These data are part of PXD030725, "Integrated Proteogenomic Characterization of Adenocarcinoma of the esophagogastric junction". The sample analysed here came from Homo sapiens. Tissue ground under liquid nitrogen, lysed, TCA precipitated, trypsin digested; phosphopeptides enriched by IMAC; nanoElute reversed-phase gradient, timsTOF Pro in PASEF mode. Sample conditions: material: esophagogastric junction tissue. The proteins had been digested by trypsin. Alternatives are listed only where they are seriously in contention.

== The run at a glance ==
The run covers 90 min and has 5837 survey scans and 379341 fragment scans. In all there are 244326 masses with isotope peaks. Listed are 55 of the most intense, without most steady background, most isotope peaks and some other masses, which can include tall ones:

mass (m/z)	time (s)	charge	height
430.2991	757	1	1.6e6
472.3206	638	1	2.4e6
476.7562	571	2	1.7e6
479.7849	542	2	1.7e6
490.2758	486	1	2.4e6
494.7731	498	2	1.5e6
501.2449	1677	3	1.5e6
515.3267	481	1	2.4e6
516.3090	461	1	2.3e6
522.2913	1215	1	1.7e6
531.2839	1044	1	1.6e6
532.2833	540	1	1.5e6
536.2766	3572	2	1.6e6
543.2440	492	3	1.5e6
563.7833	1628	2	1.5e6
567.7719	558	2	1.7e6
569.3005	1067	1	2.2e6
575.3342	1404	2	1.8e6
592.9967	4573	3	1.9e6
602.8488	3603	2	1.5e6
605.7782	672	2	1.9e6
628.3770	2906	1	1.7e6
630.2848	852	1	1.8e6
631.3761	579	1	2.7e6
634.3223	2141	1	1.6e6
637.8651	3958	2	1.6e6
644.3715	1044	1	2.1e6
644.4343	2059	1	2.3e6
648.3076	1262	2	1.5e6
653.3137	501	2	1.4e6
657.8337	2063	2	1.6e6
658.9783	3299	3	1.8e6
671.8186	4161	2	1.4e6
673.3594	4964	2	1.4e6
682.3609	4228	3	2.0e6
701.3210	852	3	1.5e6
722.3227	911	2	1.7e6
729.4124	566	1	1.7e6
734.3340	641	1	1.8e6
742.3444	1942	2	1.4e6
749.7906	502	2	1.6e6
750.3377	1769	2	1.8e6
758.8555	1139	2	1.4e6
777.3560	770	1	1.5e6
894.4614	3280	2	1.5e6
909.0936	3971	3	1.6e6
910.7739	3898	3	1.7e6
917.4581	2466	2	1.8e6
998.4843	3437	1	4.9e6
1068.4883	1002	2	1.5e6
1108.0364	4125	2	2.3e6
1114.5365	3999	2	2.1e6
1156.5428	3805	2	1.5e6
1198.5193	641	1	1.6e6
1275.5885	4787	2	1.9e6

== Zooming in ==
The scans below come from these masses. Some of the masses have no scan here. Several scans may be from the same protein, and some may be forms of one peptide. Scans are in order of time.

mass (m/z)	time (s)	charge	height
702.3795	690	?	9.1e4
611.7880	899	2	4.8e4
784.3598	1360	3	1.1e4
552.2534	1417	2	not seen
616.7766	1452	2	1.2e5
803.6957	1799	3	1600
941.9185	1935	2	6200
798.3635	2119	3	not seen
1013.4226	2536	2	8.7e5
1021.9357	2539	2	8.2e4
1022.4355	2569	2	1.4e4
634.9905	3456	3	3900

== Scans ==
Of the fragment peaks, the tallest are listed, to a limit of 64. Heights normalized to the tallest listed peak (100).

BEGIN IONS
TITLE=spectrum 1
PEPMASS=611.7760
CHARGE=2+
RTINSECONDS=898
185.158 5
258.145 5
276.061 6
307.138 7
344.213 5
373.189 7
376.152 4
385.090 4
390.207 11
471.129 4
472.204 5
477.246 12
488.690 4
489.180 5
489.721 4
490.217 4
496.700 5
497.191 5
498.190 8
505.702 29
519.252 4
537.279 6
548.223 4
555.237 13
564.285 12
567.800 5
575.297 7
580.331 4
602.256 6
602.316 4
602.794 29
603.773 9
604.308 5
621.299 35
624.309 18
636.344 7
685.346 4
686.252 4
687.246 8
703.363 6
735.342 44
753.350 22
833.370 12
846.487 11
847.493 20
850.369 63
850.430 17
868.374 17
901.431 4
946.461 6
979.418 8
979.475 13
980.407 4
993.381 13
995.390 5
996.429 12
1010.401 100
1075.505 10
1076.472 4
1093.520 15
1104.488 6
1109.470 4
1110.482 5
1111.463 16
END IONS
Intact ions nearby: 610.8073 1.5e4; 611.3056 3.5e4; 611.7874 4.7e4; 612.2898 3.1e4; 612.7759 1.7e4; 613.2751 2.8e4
Candidates, best first: {"LVC[Carbamidomethyl]DNGSGLC[Carbamidomethyl]K": "99%"}
From: Actin, gamma-enteric smooth muscle (ACTG2, P63267) (or a close relative)
Annotated peaks: 258.145 -> internal SGL, 276.061 -> internal C[Carbamidomethyl]D, 307.138 -> y2, 373.189 -> b3, 477.246 -> y4, 496.700 -> y9-H2O^2+, 497.191 -> y9-NH3^2+, 505.702 -> y9^2+, 555.237 -> y10^2+, 602.256 -> b5, 621.299 -> y6, 735.342 -> y7, 850.369 -> y8, 1010.401 -> y9, 1109.470 -> y10, 1110.482 -> y10 M+1

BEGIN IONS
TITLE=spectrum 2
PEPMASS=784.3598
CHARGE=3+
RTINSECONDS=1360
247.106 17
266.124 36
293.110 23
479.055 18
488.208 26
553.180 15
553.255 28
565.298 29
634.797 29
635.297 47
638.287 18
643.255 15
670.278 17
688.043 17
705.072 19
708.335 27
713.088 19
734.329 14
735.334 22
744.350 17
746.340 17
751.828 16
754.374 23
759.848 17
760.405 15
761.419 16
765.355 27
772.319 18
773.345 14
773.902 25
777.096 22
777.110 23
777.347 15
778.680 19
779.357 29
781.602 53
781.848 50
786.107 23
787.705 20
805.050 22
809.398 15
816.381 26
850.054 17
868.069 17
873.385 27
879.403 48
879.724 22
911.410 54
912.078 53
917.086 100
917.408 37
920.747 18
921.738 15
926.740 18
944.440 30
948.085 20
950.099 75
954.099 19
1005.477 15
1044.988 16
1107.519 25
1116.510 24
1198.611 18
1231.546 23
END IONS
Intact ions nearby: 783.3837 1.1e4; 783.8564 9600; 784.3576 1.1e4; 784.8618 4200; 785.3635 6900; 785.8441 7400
Candidates, best first: {"HQGVMVGMGQKDSYVGDEAQSK": "90%"}
From: Actin, gamma-enteric smooth muscle (ACTG2, P63267) (or a close relative)
Annotated peaks: 266.124 -> b2, 553.255 -> b5, 634.797 -> b12^2+, 635.297 -> b6-NH3, 734.329 -> y7, 759.848 -> b14^2+, 778.680 -> prec-NH3^3+, 816.381 -> y8-NH3, 879.403 -> b9-H2O, 1107.519 -> y21^2+

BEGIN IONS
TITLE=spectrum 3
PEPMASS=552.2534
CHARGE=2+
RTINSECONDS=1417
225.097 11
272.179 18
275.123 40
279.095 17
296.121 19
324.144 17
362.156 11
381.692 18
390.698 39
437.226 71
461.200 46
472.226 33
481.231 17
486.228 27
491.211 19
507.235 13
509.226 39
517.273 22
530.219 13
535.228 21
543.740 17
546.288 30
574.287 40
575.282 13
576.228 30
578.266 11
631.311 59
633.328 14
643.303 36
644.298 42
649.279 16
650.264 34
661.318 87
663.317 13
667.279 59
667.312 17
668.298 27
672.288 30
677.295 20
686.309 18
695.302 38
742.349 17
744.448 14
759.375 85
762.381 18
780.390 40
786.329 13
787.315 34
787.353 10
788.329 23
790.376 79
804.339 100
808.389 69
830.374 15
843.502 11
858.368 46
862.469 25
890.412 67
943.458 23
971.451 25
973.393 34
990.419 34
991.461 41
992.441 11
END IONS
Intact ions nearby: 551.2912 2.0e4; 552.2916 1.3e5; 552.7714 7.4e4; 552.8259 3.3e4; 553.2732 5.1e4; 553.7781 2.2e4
Candidates, best first: {"IWHHSFYN": "99%"}
From: Actin, gamma-enteric smooth muscle (ACTG2, P63267) (or a close relative)
Annotated peaks: 225.097 -> internal HS, 272.179 -> a2, 275.123 -> internal HH, 279.095 -> y2-NH3, 296.121 -> y2, 324.144 -> internal WH, 362.156 -> internal HHS, 437.226 -> b3, 461.200 -> internal WHH, 486.228 -> b7^2+, 509.226 -> internal HHSF, 530.219 -> y4, 535.228 -> internal HSFY, 543.740 -> prec-NH3^2+, 546.288 -> a4, 574.287 -> b4, 643.303 -> b5-H2O, 649.279 -> y5-H2O, 650.264 -> y5-NH3, 661.318 -> b5, 667.279 -> y5, 780.390 -> a6, 786.329 -> y6-H2O, 787.315 -> y6-NH3, 790.376 -> b6-H2O, 804.339 -> y6, 808.389 -> b6, 943.458 -> a7, 971.451 -> b7, 973.393 -> y7-NH3, 990.419 -> y7

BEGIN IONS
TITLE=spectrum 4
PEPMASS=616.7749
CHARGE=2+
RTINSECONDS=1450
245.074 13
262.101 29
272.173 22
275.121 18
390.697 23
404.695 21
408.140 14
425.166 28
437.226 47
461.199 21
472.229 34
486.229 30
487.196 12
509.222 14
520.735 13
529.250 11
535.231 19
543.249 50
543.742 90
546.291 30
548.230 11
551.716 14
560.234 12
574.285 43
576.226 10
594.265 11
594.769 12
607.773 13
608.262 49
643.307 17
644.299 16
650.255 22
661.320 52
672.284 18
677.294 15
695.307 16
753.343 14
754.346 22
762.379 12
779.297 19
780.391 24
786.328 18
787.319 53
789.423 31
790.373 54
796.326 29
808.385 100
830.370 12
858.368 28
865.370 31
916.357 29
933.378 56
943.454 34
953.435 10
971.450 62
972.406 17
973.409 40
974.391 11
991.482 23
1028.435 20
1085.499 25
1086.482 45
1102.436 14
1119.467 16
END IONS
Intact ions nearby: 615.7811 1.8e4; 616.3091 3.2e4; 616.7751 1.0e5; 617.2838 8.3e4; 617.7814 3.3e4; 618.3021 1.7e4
Compared with scan 3, this peptide measures about 129.04 Da heavier. Recurring here: that scan's b3, b4, b5, b6, b7 and b7^2+. Moved by the same mass: that scan's y2 to 425.166 (y3 here), y5 to 796.326 (y6 here), y6 to 933.378 (y7 here), y7 to 1119.467 (y8 here).
Candidates, best first: {"IWHHSFYNE": "99%"}
From: Actin, gamma-enteric smooth muscle (ACTG2, P63267) (or a close relative)
Annotated peaks: 245.074 -> y2-NH3, 262.101 -> y2, 272.173 -> a2, 404.695 -> b6^2+, 408.140 -> y3-NH3, 425.166 -> y3, 437.226 -> b3, 486.229 -> b7^2+, 509.222 -> internal HHSF, 535.231 -> internal HSFY, 543.249 -> b8^2+, 546.291 -> a4, 548.230 -> internal WHHS, 551.716 -> y8-NH3^2+, 560.234 -> y8^2+, 574.285 -> b4, 607.773 -> prec-H2O^2+, 608.262 -> prec-NH3^2+, 643.307 -> b5-H2O, 661.320 -> b5, 779.297 -> y6-NH3, 780.391 -> a6, 790.373 -> b6-H2O, 796.326 -> y6, 808.385 -> b6, 916.357 -> y7-NH3, 933.378 -> y7, 943.454 -> a7, 953.435 -> b7-H2O, 971.450 -> b7, 1085.499 -> b8, 1102.436 -> y8-NH3, 1119.467 -> y8

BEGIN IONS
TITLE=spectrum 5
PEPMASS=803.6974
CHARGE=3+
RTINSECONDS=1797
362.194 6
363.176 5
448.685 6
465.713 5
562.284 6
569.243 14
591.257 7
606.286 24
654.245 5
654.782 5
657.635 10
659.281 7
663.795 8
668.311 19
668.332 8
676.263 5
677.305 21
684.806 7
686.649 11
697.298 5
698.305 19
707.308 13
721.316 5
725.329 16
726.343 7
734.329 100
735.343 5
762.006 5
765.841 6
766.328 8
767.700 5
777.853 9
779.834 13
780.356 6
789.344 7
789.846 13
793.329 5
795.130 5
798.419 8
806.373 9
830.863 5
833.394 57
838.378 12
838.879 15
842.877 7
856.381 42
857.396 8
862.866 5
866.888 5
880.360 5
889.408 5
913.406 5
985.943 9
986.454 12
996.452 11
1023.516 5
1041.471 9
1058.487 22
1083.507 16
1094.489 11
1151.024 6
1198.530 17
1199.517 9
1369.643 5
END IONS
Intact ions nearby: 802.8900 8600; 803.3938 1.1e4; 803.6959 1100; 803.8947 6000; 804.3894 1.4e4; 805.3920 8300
Candidates, best first: {"HQGVM[Oxidation]VGMGQK[Acetyl]DSYVGDEAQSK": "90%"}
From: Actin, gamma-enteric smooth muscle (ACTG2, P63267) (or a close relative)
Annotated peaks: 363.176 -> b7^2+, 448.685 -> b9-NH3^2+, 562.284 -> y5, 569.243 -> b5, 591.257 -> y11-NH3^2+, 606.286 -> b11^2+, 654.782 -> b12-H2O^2+, 663.795 -> b12^2+, 668.311 -> b6, 677.305 -> y6, 684.806 -> y12^2+, 698.305 -> b13-H2O^2+, 707.308 -> b13^2+, 725.329 -> b7, 734.329 -> y7, 779.834 -> b14-H2O^2+, 833.394 -> y8, 838.378 -> b15^2+, 838.879 -> b15^2+ M+1, 842.877 -> y15^2+, 856.381 -> b8, 862.866 -> y16-NH3^2+, 866.888 -> b16^2+, 913.406 -> b9, 985.943 -> y18-NH3^2+, 996.452 -> y9, 1041.471 -> b10, 1083.507 -> y10, 1198.530 -> y11

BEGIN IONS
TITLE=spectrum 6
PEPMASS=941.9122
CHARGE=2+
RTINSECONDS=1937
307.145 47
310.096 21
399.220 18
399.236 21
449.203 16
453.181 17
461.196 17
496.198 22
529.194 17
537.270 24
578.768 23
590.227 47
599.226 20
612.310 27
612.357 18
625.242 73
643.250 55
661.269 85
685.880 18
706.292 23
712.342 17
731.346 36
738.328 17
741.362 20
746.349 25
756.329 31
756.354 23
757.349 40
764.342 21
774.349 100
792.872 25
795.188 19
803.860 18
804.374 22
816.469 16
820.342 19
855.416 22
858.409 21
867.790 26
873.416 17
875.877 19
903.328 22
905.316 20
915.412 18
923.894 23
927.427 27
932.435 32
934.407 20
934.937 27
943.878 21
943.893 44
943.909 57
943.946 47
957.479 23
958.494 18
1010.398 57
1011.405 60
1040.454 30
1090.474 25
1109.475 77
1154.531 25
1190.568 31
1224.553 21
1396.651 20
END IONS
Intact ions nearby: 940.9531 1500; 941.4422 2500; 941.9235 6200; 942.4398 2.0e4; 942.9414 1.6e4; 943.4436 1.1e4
Compared with scan 1, this peptide measures about 660.27 Da heavier. Shared peaks include scan 1's y2, y9 and y10.
Candidates, best first: {"EEETTALVC[Carbamidomethyl]DNGSGLC[Carbamidomethyl]K": "80%"}
From: Actin, gamma-enteric smooth muscle (ACTG2, P63267), if the peptide is right
Annotated peaks: 307.145 -> y2, 590.227 -> b5, 643.250 -> b6-H2O, 661.269 -> b6, 746.349 -> a7, 756.329 -> b7-H2O, 774.349 -> b7, 803.860 -> y15-H2O^2+, 855.416 -> b8-H2O, 873.416 -> b8, 1010.398 -> y9, 1011.405 -> y9 M+1, 1109.475 -> y10

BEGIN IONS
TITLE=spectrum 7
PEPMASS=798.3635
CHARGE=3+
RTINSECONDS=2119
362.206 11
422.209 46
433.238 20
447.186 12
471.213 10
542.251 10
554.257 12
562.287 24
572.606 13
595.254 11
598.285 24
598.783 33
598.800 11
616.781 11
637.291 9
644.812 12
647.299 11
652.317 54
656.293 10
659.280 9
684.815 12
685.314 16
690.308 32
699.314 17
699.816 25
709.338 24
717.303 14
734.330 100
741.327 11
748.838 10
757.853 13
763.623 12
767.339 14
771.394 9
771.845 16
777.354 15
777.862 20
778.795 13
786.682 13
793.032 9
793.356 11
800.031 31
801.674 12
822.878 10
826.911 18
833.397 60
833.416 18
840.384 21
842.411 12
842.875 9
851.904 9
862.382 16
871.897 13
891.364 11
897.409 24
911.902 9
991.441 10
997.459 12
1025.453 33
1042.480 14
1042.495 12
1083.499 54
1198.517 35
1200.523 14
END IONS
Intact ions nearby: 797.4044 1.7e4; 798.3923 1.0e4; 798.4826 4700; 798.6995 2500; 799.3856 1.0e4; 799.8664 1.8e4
Relative to scan 5, this peptide measures about 16.00 Da lighter. Shared peaks include that scan's y5, y7, y8, y10, y11, y12^2+ and y15^2+. Shifted by that mass: scan 5's b6 to 652.317, b7 to 709.338, b8 to 840.384, b9 to 897.409, b10 to 1025.453.
Candidates, best first: {"HQGVMVGMGQK[Acetyl]DSYVGDEAQSK": "90%"}
From: Actin, gamma-enteric smooth muscle (ACTG2, P63267) (or a close relative)
Annotated peaks: 362.206 -> y3, 422.209 -> b4, 433.238 -> y4, 542.251 -> y10^2+, 562.287 -> y5, 598.285 -> b11^2+, 598.783 -> b11^2+ M+1, 647.299 -> b12-NH3^2+, 652.317 -> b6, 684.815 -> y12^2+, 685.314 -> y12^2+ M+1, 690.308 -> b13-H2O^2+, 699.314 -> b13^2+, 699.816 -> b13^2+ M+1, 709.338 -> b7, 717.303 -> y7-NH3, 734.330 -> y7, 748.838 -> y13^2+, 771.845 -> b14-H2O^2+, 777.354 -> y14^2+, 777.862 -> y14^2+ M+1, 833.397 -> y8, 840.384 -> b8, 842.875 -> y15^2+, 862.382 -> y16-H2O^2+, 897.409 -> b9, 911.902 -> y17-H2O^2+, 1025.453 -> b10, 1083.499 -> y10, 1198.517 -> y11

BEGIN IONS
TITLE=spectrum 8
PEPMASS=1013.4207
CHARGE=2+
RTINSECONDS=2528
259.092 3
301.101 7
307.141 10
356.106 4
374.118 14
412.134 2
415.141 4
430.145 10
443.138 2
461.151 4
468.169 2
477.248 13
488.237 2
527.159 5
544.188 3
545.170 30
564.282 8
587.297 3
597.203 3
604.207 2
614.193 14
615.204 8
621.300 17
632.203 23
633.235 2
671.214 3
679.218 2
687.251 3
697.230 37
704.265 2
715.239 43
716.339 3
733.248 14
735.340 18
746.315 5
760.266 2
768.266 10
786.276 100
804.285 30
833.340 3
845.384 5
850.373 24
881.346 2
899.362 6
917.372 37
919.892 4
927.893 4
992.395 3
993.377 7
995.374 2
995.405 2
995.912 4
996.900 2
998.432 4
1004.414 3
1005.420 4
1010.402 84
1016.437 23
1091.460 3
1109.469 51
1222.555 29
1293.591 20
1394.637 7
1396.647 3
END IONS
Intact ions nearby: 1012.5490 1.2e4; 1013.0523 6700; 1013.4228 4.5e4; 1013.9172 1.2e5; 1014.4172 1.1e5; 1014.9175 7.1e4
Compared with scan 1, this peptide measures about 803.29 Da heavier. Recurring here: that scan's y2, y4, y6, y7, y8, y9 and y10.
Candidates, best first: {"C[Pyro-carbamidomethyl]EEETTALVC[Carbamidomethyl]DNGSGLC[Carbamidomethyl]K": "70%"}
From: Actin, gamma-enteric smooth muscle (ACTG2, P63267), if the peptide is right
Annotated peaks: 259.092 -> internal EE, 307.141 -> y2, 477.248 -> y4, 564.282 -> y5, 621.300 -> y6, 733.248 -> b6, 735.340 -> y7, 804.285 -> b7, 833.340 -> y8-NH3, 850.373 -> y8, 917.372 -> b8, 992.395 -> y9-H2O, 993.377 -> y9-NH3, 1004.414 -> prec-H2O^2+, 1010.402 -> y9, 1016.437 -> b9, 1091.460 -> y10-H2O, 1109.469 -> y10, 1222.555 -> y11, 1293.591 -> y12, 1394.637 -> y13

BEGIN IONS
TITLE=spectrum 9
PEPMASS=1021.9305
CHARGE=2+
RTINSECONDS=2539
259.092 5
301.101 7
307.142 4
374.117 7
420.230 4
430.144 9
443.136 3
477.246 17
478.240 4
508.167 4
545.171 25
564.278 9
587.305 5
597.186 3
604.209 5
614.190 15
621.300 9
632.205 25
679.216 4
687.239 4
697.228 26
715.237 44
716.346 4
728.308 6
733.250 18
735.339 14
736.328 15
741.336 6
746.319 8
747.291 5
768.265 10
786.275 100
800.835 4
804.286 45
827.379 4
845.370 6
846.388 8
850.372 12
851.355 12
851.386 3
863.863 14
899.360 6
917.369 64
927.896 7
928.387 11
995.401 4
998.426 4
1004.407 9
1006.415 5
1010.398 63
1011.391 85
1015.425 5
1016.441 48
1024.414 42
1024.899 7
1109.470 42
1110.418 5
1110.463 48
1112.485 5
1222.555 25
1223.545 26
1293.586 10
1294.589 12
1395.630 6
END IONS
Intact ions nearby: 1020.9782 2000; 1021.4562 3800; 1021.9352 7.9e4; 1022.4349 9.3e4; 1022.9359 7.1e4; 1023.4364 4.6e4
Relative to scan 1, the neutral mass is about 820.31 Da heavier. Recurring here: scan 1's y2, y4, y6, y7, y8, y9 and y10.
Candidates, best first: {"C[Carbamidomethyl]EEETTALVC[Carbamidomethyl]DNGSGLC[Carbamidomethyl]K": "99%"}
From: Actin, gamma-enteric smooth muscle (ACTG2, P63267)
Annotated peaks: 307.142 -> y2, 420.230 -> y3, 477.246 -> y4, 564.278 -> y5, 621.300 -> y6, 735.339 -> y7, 850.372 -> y8, 1010.398 -> y9, 1015.425 -> b9-H2O, 1109.470 -> y10, 1222.555 -> y11, 1293.586 -> y12, 1294.589 -> y12 M+1

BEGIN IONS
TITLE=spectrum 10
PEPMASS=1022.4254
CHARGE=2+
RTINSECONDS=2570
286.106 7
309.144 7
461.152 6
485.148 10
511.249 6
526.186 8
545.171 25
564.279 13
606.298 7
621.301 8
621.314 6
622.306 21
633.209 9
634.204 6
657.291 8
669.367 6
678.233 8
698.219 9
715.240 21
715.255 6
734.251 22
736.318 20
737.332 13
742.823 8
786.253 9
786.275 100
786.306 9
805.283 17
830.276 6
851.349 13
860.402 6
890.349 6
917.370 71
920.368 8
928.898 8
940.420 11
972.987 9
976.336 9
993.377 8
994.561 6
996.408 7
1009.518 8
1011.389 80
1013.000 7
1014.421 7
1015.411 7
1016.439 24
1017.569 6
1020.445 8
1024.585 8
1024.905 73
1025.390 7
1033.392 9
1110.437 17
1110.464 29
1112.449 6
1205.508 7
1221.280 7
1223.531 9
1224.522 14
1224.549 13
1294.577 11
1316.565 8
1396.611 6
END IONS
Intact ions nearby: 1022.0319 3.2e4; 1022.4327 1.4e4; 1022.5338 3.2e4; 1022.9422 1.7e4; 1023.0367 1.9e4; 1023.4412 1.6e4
Relative to scan 9, the neutral mass is about 0.99 Da heavier. Recurring here: that scan's y5 and y6. Moved by the same mass: that scan's y7 to 736.318, y8 to 851.349, y9 to 1011.389, y10 to 1110.464, y11 to 1223.531.
Candidates, best first: {"C[Carbamidomethyl]EEETTALVC[Carbamidomethyl]DN[Deamidated]GSGLC[Carbamidomethyl]K": "90%"}
From: Actin, gamma-enteric smooth muscle (ACTG2, P63267)
Annotated peaks: 564.279 -> y5, 621.301 -> y6, 736.318 -> y7, 851.349 -> y8, 993.377 -> y9-H2O, 1011.389 -> y9, 1110.464 -> y10, 1205.508 -> y11-H2O, 1223.531 -> y11, 1294.577 -> y12

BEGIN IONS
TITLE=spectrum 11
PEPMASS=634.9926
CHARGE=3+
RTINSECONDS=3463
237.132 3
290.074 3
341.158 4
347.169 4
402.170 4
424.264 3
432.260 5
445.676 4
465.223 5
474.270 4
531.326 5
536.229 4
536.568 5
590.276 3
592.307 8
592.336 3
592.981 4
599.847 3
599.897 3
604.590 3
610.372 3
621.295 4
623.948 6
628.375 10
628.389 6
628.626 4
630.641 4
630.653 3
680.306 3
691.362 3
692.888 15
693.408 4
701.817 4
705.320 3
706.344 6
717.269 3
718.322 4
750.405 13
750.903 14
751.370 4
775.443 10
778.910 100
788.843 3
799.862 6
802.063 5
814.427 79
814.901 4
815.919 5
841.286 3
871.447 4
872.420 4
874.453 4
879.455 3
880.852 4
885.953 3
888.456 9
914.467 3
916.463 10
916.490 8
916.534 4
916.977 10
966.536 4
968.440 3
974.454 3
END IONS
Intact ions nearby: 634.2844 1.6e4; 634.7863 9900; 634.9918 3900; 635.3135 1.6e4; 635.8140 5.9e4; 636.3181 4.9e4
Candidates, best first: {"AGFAGDDAPRAVFPSIVGR": "99%"}
From: Actin, gamma-enteric smooth muscle (ACTG2, P63267) (or a close relative)
Annotated peaks: 347.169 -> b4, 424.264 -> internal PRAV, 531.326 -> y5, 592.307 -> y17^3+, 599.847 -> y11^2+, 610.372 -> y6-H2O, 628.375 -> y6, 692.888 -> y13^2+, 750.405 -> y14^2+, 750.903 -> y14^2+ M+1, 775.443 -> y7, 778.910 -> y15^2+, 814.427 -> y16^2+, 879.455 -> y17-NH3^2+, 916.463 -> y18^2+

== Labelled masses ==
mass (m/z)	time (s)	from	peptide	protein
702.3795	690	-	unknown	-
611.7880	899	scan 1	LVC[Carbamidomethyl]DNGSGLC[Carbamidomethyl]K	ACTG2 (or a close relative)
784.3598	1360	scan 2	HQGVMVGMGQKDSYVGDEAQSK	ACTG2 (or a close relative)
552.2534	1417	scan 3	IWHHSFYN	ACTG2 (or a close relative)
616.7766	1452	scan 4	IWHHSFYNE	ACTG2 (or a close relative)
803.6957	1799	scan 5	HQGVM[Oxidation]VGMGQK[Acetyl]DSYVGDEAQSK	ACTG2 (or a close relative)
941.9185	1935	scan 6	EEETTALVC[Carbamidomethyl]DNGSGLC[Carbamidomethyl]K (uncertain)	ACTG2, if the peptide is right
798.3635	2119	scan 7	HQGVMVGMGQK[Acetyl]DSYVGDEAQSK	ACTG2 (or a close relative)
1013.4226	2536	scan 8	C[Pyro-carbamidomethyl]EEETTALVC[Carbamidomethyl]DNGSGLC[Carbamidomethyl]K (uncertain)	ACTG2, if the peptide is right
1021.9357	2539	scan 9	C[Carbamidomethyl]EEETTALVC[Carbamidomethyl]DNGSGLC[Carbamidomethyl]K	ACTG2
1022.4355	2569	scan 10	C[Carbamidomethyl]EEETTALVC[Carbamidomethyl]DN[Deamidated]GSGLC[Carbamidomethyl]K	ACTG2
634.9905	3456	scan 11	AGFAGDDAPRAVFPSIVGR	ACTG2 (or a close relative)

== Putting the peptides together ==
- Scans 1, 2, 3, 4, 5, 7, 9, 10 and 11: 6 peptides of Actin, gamma-enteric smooth muscle (ACTG2, P63267). These scans cover residues 2-38, 41-62 and 86-94 of its 376 residues. 5 of the peptides could also come from a close relative. Scans 6 and 8 may belong here too.